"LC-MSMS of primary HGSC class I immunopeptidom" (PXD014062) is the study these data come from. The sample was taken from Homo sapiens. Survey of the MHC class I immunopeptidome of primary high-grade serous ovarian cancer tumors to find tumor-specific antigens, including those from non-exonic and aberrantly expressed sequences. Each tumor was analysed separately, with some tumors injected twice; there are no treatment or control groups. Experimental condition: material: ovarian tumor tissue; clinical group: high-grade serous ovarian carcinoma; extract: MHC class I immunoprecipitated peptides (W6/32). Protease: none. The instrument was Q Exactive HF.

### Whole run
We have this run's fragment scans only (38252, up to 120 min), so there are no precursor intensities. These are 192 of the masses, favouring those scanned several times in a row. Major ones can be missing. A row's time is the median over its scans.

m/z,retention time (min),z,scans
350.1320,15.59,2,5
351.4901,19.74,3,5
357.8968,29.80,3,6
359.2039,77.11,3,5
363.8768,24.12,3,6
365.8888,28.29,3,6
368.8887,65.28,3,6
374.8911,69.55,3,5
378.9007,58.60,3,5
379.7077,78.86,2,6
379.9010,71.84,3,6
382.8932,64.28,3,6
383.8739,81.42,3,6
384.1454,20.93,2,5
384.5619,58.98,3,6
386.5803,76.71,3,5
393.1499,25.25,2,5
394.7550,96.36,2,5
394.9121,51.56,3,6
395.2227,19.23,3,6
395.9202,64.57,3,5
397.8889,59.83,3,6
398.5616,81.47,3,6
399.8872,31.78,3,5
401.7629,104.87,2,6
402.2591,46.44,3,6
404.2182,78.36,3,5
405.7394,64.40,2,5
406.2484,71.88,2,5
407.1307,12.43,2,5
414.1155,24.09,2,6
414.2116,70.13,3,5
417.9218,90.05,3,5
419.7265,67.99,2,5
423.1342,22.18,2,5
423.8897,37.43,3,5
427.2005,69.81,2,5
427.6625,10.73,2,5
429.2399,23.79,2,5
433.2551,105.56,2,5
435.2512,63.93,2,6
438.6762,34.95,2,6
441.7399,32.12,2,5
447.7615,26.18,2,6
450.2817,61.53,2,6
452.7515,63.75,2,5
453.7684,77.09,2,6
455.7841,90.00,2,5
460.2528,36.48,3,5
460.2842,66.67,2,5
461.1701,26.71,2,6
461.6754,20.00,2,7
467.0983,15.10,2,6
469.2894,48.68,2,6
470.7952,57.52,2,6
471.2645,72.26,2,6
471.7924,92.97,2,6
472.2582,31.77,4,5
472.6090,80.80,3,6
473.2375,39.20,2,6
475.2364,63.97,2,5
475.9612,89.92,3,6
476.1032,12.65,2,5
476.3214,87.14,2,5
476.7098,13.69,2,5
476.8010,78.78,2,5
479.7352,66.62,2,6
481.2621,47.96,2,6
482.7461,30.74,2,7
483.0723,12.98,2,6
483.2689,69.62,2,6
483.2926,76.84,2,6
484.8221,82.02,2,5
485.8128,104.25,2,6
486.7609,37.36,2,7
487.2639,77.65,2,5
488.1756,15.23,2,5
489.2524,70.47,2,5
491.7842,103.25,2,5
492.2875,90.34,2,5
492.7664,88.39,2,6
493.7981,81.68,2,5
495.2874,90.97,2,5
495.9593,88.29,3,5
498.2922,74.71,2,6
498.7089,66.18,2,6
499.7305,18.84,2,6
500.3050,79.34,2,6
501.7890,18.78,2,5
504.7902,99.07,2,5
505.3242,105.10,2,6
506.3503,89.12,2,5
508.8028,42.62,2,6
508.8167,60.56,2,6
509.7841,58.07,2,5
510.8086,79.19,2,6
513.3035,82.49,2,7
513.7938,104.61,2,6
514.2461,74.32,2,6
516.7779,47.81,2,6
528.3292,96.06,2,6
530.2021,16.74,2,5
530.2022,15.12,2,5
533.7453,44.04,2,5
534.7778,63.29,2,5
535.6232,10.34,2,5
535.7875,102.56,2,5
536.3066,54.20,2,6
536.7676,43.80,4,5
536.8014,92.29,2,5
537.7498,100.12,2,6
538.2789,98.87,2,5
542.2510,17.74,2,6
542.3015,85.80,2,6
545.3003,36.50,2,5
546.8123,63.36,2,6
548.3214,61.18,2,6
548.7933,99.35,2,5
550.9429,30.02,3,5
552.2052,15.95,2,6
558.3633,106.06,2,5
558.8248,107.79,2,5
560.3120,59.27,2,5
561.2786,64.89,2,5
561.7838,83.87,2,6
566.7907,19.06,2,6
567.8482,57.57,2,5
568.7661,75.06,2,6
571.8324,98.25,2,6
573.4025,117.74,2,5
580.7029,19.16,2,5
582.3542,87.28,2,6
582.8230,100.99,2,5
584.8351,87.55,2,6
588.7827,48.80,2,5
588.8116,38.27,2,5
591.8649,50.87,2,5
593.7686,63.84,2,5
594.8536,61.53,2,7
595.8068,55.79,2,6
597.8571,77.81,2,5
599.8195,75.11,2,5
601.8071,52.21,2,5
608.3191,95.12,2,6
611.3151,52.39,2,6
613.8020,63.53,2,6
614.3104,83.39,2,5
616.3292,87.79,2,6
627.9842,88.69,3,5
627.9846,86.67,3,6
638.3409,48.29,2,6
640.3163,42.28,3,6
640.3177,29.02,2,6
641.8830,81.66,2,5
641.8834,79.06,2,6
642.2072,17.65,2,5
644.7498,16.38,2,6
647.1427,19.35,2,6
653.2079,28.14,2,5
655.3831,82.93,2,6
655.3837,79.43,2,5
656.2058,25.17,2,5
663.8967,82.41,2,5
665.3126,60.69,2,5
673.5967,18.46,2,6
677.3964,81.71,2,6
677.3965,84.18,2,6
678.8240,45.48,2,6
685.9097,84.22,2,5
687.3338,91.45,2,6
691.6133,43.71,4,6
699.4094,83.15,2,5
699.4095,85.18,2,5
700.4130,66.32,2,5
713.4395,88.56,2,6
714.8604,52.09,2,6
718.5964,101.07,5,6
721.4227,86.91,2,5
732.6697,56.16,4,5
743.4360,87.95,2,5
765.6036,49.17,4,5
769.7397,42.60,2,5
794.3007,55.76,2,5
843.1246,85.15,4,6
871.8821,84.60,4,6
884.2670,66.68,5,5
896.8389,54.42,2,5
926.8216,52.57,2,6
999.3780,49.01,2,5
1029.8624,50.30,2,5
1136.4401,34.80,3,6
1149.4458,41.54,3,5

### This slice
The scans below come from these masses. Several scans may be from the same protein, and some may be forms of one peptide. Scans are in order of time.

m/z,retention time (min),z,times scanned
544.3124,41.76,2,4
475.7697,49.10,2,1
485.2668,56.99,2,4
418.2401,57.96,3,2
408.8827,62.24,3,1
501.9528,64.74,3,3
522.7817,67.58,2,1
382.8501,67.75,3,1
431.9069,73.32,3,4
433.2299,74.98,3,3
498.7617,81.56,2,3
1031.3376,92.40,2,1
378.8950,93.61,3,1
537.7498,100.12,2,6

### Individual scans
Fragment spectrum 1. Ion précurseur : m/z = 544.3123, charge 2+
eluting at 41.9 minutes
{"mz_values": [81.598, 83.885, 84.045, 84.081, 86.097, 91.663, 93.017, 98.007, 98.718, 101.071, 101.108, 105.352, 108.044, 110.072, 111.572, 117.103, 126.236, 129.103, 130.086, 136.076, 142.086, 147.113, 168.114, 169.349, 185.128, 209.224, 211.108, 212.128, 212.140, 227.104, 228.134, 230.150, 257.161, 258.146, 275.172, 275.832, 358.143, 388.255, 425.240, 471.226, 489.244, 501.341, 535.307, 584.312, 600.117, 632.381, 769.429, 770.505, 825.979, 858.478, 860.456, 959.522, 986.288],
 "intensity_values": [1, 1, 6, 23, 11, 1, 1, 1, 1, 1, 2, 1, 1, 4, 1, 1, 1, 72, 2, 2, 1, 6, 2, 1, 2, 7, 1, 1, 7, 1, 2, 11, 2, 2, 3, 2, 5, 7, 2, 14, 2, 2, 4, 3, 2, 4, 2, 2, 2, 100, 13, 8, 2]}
Interpretation: KTPEMIIQK
Match confidence: 0.99
Also possible: n/a
Source protein: Neuroblast differentiation-associated protein AHNAK (AHNAK, Q09666)
Peak identities: 84.045 immonium E-H2O; 84.081 immonium K-NH3; 86.097 immonium L/I; 101.071 immonium Q; 101.108 a1; 129.103 y1-H2O; 130.086 y1-NH3; 147.113 y1; 212.140 b2-H2O; 227.104 int. PE; 230.150 b2; 257.161 y2-H2O; 258.146 y2-NH3; 275.172 y2; 358.143 int. PEM; 388.255 y3; 471.226 int. PEMI; 501.341 y4; 535.307 p-H2O(2+); 584.312 int. PEMII; 632.381 y5; 858.478 y7; 959.522 y8

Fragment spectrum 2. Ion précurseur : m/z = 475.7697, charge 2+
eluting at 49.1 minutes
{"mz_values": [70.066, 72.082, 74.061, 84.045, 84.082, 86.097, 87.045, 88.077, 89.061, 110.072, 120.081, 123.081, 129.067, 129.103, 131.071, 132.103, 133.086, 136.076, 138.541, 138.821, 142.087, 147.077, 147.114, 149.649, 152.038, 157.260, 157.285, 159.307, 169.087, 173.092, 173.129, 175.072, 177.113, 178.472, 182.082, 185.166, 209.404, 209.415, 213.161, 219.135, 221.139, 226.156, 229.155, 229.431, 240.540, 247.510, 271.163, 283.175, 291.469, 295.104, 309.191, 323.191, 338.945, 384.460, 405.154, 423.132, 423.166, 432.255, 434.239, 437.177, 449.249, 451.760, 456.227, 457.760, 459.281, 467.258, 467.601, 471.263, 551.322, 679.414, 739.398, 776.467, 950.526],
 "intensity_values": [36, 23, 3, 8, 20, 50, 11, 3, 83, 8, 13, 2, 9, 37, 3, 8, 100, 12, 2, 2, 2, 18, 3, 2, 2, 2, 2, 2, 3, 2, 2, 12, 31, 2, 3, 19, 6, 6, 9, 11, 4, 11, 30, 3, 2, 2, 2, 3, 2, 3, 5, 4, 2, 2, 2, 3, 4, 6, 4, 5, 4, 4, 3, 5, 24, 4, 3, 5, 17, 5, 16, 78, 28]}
Interpretation: SSPKGKFSL
Match confidence: 0.98
Also possible: n/a
Source protein: Neuroblast differentiation-associated protein AHNAK (AHNAK, Q09666)
Peak identities: 70.066 immonium P; 84.082 immonium K-NH3; 86.097 immonium L/I; 120.081 immonium F; 132.103 y1; 147.077 a2; 175.072 b2; 219.135 y2; 283.175 int. PKG; 432.255 y8(2+); 467.258 p-NH3(2+); 551.322 y5; 679.414 y6; 776.467 y7

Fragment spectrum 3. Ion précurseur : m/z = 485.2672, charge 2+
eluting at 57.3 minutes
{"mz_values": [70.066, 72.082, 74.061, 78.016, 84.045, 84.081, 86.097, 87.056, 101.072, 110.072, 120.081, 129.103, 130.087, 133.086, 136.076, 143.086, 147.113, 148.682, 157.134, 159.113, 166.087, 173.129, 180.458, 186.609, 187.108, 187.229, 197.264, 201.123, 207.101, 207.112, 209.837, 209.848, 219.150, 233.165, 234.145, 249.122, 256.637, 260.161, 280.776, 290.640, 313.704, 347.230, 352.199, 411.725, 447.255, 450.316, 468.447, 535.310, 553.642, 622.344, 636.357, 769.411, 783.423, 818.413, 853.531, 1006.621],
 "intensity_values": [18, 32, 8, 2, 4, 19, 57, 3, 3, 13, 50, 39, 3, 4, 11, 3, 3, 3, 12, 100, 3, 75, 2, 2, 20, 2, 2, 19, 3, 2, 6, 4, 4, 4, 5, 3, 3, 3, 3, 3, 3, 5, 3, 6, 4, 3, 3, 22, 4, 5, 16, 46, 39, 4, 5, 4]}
Interpretation: SVFTSTLSK
Match confidence: 0.99
Also possible: n/a
Source protein: Rho GTPase-activating protein 44 (ARHGAP44, Q17R89)
Peak identities: 72.082 immonium V; 74.061 immonium T; 84.081 immonium K-NH3; 86.097 immonium L/I; 120.081 immonium F; 129.103 y1-H2O; 130.087 y1-NH3; 147.113 y1; 159.113 a2; 173.129 int. LS-CO; 187.108 b2; 201.123 int. LS; 234.145 y2; 249.122 int. FT; 347.230 y3; 535.310 y5; 636.357 y6; 783.423 y7

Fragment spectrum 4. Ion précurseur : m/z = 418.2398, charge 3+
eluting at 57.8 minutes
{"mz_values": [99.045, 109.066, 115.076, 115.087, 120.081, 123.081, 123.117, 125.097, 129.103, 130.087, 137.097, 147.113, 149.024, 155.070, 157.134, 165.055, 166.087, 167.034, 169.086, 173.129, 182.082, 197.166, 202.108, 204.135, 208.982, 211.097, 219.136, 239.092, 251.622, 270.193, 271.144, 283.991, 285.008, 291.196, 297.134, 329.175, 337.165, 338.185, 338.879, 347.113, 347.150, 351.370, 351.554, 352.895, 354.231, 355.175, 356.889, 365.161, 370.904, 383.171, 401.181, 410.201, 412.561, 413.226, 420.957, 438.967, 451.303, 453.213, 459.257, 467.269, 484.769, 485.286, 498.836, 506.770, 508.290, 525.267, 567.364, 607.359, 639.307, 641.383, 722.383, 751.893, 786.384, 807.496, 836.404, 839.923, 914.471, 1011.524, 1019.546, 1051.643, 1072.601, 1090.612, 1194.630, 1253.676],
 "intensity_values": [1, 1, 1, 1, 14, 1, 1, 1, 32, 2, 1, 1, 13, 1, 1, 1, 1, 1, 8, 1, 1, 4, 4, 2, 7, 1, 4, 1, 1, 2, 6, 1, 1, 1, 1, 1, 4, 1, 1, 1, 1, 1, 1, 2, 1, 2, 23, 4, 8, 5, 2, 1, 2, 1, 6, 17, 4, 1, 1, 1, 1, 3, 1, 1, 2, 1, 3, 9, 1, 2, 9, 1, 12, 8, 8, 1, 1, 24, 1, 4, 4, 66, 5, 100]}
Interpretation: KLPKFNFSGSK
Match confidence: 0.90
Also possible: n/a
Source protein: Neuroblast differentiation-associated protein AHNAK (AHNAK, Q09666)
Peak identities: 120.081 immonium F; 129.103 y1-H2O; 130.087 y1-NH3; 147.113 y1; 412.561 p-NH3(3+); 525.267 y5; 639.307 y6; 786.384 y7; 914.471 y8; 1011.524 y9

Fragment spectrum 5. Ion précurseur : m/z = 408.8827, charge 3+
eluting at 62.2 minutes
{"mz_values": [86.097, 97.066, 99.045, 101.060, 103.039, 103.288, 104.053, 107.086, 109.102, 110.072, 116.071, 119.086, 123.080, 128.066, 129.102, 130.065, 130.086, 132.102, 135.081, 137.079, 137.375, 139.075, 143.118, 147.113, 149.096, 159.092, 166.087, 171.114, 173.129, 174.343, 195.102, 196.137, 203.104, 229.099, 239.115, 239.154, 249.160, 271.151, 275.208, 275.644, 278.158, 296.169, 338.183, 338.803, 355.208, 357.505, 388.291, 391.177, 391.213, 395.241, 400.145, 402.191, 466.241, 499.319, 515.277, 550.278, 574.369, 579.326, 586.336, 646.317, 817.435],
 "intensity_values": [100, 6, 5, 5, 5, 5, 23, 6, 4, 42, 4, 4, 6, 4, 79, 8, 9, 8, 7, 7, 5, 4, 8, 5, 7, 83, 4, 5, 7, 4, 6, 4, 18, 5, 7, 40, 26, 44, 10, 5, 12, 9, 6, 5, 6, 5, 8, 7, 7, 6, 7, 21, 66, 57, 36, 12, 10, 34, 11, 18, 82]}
Interpretation: NRMLMIQRY
Match confidence: 0.99
Also possible: n/a
Source protein: RNA-binding protein 12 (RBM12, Q9NTZ6)
Peak identities: 86.097 immonium L/I; 104.053 immonium M; 271.151 b2; 338.183 y2; 402.191 b3; 466.241 y3; 515.277 b4; 579.326 y4; 646.317 b5

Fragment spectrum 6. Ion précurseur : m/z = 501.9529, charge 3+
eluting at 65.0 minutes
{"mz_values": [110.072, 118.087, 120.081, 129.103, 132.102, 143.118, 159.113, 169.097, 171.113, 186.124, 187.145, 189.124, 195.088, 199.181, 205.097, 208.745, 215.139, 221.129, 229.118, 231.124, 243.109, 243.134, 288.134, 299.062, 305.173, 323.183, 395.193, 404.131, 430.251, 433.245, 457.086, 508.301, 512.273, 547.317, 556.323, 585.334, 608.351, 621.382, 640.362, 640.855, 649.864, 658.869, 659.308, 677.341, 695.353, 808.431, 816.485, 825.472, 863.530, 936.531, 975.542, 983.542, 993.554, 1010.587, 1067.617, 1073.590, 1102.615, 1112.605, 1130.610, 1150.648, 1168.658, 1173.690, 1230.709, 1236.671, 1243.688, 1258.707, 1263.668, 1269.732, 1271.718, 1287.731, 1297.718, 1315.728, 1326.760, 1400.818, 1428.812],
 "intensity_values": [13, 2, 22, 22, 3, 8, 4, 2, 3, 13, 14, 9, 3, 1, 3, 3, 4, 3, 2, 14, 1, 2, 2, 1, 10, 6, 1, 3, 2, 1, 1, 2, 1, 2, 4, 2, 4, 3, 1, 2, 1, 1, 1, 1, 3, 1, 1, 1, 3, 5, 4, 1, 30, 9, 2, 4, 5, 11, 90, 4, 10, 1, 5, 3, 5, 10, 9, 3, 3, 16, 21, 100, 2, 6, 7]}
Interpretation: GKHGKLKFGTFGGLG
Match confidence: 0.95
Also possible: n/a
Source protein: Neuroblast differentiation-associated protein AHNAK (AHNAK, Q09666)
Peak identities: 110.072 immonium H; 120.081 immonium F; 169.097 b2-NH3; 171.113 y2-H2O; 186.124 b2; 189.124 y2; 305.173 b3-H2O; 323.183 b3; 508.301 b5; 621.382 b6; 1230.709 a12; 1258.707 b12; 1287.731 a13; 1297.718 b13-H2O; 1315.728 b13; 1400.818 a14; 1428.812 b14

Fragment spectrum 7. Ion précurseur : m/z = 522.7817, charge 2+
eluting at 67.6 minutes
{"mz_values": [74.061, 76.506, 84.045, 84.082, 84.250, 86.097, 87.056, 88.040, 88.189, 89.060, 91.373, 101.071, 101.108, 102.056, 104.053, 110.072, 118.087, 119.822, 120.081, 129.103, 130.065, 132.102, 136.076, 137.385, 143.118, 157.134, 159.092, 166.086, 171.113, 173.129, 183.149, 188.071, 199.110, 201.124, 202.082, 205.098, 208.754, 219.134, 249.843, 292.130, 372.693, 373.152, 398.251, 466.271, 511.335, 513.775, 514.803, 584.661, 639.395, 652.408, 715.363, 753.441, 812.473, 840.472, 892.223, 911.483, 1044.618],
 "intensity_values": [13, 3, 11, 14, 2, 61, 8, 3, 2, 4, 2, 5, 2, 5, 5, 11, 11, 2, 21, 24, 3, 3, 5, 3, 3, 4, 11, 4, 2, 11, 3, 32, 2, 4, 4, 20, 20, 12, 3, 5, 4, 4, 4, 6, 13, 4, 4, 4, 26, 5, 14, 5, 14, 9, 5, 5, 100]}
Interpretation: GRAILQNSW
Match confidence: 0.99
Also possible: n/a
Source protein: Pseudouridylate synthase 7 homolog (PUS7, Q96PZ0)
Peak identities: 84.045 immonium Q-NH3; 86.097 immonium L/I; 87.056 immonium N; 101.071 immonium Q; 159.092 immonium W; 205.098 y1; 292.130 y2; 398.251 b4; 511.335 b5; 513.775 p-H2O(2+); 639.395 b6; 753.441 b7; 812.473 a8; 840.472 b8

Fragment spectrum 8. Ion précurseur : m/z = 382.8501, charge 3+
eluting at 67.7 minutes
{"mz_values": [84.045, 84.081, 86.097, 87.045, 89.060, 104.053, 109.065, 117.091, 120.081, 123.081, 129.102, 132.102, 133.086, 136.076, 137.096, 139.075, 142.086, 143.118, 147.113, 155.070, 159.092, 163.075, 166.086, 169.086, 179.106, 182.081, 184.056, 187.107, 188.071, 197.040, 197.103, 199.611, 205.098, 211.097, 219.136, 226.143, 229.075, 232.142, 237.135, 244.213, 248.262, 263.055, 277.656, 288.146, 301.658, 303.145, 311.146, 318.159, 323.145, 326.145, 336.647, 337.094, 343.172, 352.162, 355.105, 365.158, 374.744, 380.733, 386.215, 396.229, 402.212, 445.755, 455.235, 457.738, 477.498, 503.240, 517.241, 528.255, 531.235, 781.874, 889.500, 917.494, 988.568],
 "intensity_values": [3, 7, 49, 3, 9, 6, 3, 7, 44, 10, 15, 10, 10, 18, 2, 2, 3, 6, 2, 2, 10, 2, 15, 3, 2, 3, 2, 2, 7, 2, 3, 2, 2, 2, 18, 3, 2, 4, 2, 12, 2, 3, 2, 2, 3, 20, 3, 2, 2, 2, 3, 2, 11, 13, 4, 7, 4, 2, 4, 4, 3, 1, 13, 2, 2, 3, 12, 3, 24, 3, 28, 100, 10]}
Interpretation: GREMGVDVHF
Match confidence: 0.99
Also possible: n/a
Source protein: Neuroblast differentiation-associated protein AHNAK (AHNAK, Q09666)
Peak identities: 84.045 immonium E-H2O; 104.053 immonium M; 120.081 immonium F; 166.086 y1; 197.103 b2-NH3; 303.145 y2; 326.145 b3-NH3; 343.172 b3; 352.162 int. DVH; 402.212 y3; 503.240 a5; 517.241 y4; 531.235 b5

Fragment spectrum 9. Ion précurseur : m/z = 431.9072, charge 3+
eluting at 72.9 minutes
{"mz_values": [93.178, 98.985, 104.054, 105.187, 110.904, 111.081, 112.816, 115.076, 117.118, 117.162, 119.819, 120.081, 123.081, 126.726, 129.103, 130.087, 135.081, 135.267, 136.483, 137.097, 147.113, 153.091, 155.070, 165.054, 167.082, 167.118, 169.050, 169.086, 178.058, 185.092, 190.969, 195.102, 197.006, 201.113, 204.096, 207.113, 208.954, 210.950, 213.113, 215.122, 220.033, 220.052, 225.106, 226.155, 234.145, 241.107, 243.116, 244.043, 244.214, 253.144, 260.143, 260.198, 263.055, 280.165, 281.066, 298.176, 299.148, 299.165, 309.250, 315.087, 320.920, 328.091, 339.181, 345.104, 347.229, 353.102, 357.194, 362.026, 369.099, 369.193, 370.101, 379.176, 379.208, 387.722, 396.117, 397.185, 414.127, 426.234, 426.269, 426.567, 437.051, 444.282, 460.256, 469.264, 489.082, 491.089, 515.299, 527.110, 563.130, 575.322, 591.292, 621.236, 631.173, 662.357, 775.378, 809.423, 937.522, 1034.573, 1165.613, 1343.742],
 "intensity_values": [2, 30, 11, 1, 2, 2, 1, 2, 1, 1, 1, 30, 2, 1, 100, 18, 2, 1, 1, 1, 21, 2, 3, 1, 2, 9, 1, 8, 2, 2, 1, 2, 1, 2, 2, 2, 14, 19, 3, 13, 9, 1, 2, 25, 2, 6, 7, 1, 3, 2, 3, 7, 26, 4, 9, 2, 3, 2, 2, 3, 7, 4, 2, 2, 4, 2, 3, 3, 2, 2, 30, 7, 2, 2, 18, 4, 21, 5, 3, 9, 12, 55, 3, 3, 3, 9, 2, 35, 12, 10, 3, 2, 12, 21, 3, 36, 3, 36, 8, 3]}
Interpretation: KMPKFSMPSLK
Match confidence: 0.99
Also possible: n/a
Source protein: Neuroblast differentiation-associated protein AHNAK (AHNAK, Q09666)
Peak identities: 104.054 immonium M; 120.081 immonium F; 129.103 y1-H2O; 130.087 y1-NH3; 147.113 y1; 234.145 b4-H2O(2+); 243.116 b2-NH3; 260.143 b2; 260.198 y2; 280.165 int. PSL-H2O; 298.176 int. PSL; 347.229 y3; 357.194 b3; 426.234 p-NH3(3+); 426.269 y4-H2O; 444.282 y4; 460.256 y8-H2O(2+); 469.264 y8(2+); 575.322 y5; 662.357 y6; 809.423 y7; 937.522 y8; 1034.573 y9; 1165.613 y10

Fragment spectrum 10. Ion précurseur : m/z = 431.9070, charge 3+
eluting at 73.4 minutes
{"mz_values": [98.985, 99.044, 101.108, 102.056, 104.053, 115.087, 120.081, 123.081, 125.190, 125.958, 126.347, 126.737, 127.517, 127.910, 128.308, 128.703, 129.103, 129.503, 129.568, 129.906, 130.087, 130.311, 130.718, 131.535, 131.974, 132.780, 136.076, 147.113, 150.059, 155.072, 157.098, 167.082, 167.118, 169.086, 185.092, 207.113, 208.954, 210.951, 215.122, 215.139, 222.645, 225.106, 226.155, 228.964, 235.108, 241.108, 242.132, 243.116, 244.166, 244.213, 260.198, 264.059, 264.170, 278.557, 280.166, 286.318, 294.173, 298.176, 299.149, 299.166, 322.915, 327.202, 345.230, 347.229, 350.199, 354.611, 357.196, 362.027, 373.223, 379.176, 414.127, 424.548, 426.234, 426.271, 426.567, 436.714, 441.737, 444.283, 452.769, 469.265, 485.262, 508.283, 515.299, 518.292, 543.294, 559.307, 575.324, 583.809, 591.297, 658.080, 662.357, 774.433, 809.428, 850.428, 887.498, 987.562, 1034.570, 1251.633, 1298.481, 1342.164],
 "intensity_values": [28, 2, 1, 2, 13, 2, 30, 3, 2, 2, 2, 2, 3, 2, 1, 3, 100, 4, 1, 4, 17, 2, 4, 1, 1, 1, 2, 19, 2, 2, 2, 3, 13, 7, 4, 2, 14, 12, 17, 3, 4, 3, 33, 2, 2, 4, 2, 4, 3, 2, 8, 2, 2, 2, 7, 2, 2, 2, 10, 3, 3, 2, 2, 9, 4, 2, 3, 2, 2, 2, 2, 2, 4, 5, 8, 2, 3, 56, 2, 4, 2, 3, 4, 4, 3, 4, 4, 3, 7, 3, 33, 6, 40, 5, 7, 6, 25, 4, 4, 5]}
The same precursor as scan 9. The peaks in common include scan 9's y2, y3, y4, y5, y6, y7, y8(2+) and y9.
Interpretation: KMPKFSMPSLK
Match confidence: 0.99
Also possible: n/a
Source protein: Neuroblast differentiation-associated protein AHNAK (AHNAK, Q09666)
Peak identities: 101.108 a1; 104.053 immonium M; 120.081 immonium F; 129.103 y1-H2O; 130.087 y1-NH3; 147.113 y1; 222.645 y4(2+); 242.132 b2-H2O; 243.116 b2-NH3; 260.198 y2; 280.166 int. PSL-H2O; 298.176 int. PSL; 347.229 y3; 357.196 b3; 373.223 int. PKF; 426.234 p-NH3(3+); 426.271 y4-H2O; 444.283 y4; 469.265 y8(2+); 575.324 y5; 591.297 int. PKFSM; 662.357 y6; 809.428 y7; 850.428 b7; 1034.570 y9

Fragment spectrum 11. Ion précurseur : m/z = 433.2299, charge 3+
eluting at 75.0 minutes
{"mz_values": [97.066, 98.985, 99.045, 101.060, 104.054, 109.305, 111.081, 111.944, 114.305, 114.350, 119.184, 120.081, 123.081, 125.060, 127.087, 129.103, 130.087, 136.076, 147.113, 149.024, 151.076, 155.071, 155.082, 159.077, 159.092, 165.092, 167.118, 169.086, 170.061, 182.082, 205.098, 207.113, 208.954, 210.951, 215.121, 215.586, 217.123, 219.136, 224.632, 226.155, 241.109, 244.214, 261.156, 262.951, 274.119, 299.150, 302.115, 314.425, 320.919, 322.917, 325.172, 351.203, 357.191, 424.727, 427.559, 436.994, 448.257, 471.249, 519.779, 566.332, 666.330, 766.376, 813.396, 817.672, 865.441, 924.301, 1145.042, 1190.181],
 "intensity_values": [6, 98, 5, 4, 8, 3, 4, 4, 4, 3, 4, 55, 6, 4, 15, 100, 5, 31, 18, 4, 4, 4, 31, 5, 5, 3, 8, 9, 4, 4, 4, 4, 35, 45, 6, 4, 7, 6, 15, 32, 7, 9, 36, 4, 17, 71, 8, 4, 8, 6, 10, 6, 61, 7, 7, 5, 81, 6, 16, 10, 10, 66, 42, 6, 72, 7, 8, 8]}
Interpretation: KMPKFSMPGFK
Match confidence: 0.99
Also possible: n/a
Source protein: Neuroblast differentiation-associated protein AHNAK (AHNAK, Q09666)
Peak identities: 104.054 immonium M; 120.081 immonium F; 129.103 y1-H2O; 130.087 y1-NH3; 147.113 y1; 224.632 y4(2+); 351.203 y3; 357.191 b3; 427.559 p-NH3(3+); 448.257 y4; 471.249 y8(2+); 519.779 y9(2+); 666.330 y6; 813.396 y7

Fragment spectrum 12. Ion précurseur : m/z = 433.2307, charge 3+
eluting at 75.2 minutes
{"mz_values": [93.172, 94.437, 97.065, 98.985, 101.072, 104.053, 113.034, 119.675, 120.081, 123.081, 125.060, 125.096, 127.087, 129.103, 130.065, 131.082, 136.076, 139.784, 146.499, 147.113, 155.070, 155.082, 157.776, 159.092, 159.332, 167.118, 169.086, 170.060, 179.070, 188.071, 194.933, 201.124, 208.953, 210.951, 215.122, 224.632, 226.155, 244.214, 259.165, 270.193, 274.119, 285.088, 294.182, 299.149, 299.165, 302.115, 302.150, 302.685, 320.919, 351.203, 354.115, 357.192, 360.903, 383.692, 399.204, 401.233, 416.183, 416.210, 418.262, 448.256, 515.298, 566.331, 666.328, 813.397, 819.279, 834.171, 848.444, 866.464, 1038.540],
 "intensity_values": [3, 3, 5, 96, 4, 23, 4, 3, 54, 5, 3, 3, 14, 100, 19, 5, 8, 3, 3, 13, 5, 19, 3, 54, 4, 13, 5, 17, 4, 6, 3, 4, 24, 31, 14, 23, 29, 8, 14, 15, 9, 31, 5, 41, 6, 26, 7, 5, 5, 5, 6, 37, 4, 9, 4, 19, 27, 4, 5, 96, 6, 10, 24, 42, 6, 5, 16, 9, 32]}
Same precursor as scan 11 and at about the same time. Shared peaks include scan 11's b3, y1, y3, y4, y4(2+), y6 and y7.
Interpretation: KMPKFSMPGFK
Match confidence: 0.99
Also possible: n/a
Source protein: Neuroblast differentiation-associated protein AHNAK (AHNAK, Q09666)
Peak identities: 104.053 immonium M; 120.081 immonium F; 129.103 y1-H2O; 147.113 y1; 224.632 y4(2+); 294.182 y2; 302.150 int. PGF; 351.203 y3; 357.192 b3; 448.256 y4; 666.328 y6; 813.397 y7; 1038.540 y9

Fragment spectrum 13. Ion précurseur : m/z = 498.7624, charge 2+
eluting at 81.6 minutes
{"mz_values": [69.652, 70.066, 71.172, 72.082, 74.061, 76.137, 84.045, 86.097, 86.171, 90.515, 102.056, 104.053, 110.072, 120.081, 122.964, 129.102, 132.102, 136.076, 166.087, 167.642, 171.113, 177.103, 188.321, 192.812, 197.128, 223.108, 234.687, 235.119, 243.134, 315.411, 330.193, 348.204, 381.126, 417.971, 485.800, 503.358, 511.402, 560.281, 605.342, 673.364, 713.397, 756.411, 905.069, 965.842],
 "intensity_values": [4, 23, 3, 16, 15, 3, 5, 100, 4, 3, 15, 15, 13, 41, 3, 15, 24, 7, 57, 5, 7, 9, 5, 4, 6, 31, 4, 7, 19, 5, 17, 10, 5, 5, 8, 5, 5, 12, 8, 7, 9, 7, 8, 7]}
Interpretation: HPIPDLTGF
Match confidence: 0.99
Also possible: n/a
Source protein: V-type proton ATPase subunit B, kidney isoform (ATP6V1B1, P15313)
Peak identities: 70.066 immonium P; 74.061 immonium T; 86.097 immonium L/I; 110.072 immonium H; 120.081 immonium F; 166.087 y1; 223.108 y2; 235.119 b2; 330.193 b3-H2O; 348.204 b3; 560.281 b5; 673.364 b6; 756.411 b7-H2O

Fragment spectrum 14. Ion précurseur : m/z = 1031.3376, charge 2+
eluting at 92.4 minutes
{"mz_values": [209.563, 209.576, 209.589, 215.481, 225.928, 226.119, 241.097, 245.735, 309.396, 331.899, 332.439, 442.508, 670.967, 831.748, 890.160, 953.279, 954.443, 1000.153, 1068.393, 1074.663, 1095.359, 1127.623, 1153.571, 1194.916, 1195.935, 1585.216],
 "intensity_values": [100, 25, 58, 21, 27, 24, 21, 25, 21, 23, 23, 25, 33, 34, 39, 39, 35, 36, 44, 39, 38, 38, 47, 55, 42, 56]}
Interpretation: unidentified

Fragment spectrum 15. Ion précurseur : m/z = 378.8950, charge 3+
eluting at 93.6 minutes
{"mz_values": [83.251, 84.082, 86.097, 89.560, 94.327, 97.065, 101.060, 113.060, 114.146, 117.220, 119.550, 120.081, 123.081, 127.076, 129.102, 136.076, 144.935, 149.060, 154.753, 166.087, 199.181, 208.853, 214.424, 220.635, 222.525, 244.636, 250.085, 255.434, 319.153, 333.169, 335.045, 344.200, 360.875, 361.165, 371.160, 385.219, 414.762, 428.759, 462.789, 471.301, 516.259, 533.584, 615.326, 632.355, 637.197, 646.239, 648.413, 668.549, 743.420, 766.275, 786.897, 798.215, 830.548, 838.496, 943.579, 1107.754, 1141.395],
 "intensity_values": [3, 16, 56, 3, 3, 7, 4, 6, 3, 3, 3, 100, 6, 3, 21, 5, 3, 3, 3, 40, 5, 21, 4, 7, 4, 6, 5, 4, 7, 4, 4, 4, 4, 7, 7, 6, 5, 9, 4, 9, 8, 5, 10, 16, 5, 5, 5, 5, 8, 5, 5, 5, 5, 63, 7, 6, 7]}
Interpretation: VREMVKLLF
Match confidence: 0.99
Also possible: n/a
Source protein: SUN domain-containing protein 1 (SUN1, O94901)
Peak identities: 84.082 immonium K-NH3; 86.097 immonium L/I; 120.081 immonium F; 166.087 y1; 385.219 b3; 428.759 b7(2+); 516.259 b4; 615.326 b5; 743.420 b6; 838.496 b7-H2O

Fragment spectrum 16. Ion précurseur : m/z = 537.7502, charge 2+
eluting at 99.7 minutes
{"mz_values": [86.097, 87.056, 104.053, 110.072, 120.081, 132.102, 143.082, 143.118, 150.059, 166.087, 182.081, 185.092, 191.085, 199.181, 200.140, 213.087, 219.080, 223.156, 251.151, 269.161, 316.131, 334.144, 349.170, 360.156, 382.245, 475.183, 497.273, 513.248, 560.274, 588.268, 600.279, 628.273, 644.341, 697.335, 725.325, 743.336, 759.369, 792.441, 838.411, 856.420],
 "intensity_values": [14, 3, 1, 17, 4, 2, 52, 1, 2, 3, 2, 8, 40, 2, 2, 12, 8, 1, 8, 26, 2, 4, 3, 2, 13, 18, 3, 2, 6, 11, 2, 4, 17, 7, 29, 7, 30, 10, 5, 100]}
Interpretation: SMPDFDLHL
Match confidence: 0.99
Also possible: n/a
Source protein: Neuroblast differentiation-associated protein AHNAK (AHNAK, Q09666)
Peak identities: 86.097 immonium L/I; 104.053 immonium M; 110.072 immonium H; 120.081 immonium F; 132.102 y1; 185.092 int. PD-CO; 191.085 a2; 213.087 int. PD; 219.080 b2; 251.151 y2-H2O; 269.161 y2; 316.131 b3; 360.156 int. PDF; 382.245 y3; 475.183 int. PDFD; 497.273 y4; 513.248 int. FDLH; 588.268 int. PDFDL; 644.341 y5; 725.325 int. PDFDLH; 759.369 y6; 838.411 y7-H2O; 856.420 y7

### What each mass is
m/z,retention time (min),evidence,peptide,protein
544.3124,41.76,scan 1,KTPEMIIQK,AHNAK
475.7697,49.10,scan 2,SSPKGKFSL,AHNAK
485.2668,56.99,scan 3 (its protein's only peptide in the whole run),SVFTSTLSK,ARHGAP44 (rests on one peptide)
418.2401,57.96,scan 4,KLPKFNFSGSK,AHNAK
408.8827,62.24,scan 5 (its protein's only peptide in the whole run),NRMLMIQRY,RBM12 (rests on one peptide)
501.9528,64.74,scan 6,GKHGKLKFGTFGGLG,AHNAK
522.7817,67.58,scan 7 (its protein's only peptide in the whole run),GRAILQNSW,PUS7 (rests on one peptide)
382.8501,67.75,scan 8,GREMGVDVHF,AHNAK
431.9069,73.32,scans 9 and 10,KMPKFSMPSLK,AHNAK
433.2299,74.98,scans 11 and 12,KMPKFSMPGFK,AHNAK
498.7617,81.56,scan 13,HPIPDLTGF,ATP6V1B1
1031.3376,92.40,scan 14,unassigned,-
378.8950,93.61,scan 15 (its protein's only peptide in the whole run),VREMVKLLF,SUN1 (rests on one peptide)
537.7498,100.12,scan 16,SMPDFDLHL,AHNAK

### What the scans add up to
- Scans 1, 2, 4, 6, 8, 9, 10, 11, 12 and 16: 8 peptides of Neuroblast differentiation-associated protein AHNAK (AHNAK, Q09666). These scans cover residues 489-497, 881-891, 1002-1012, 2580-2588, 3353-3363, 5675-5684, 5762-5770 and 5815-5829 of its 5890 residues.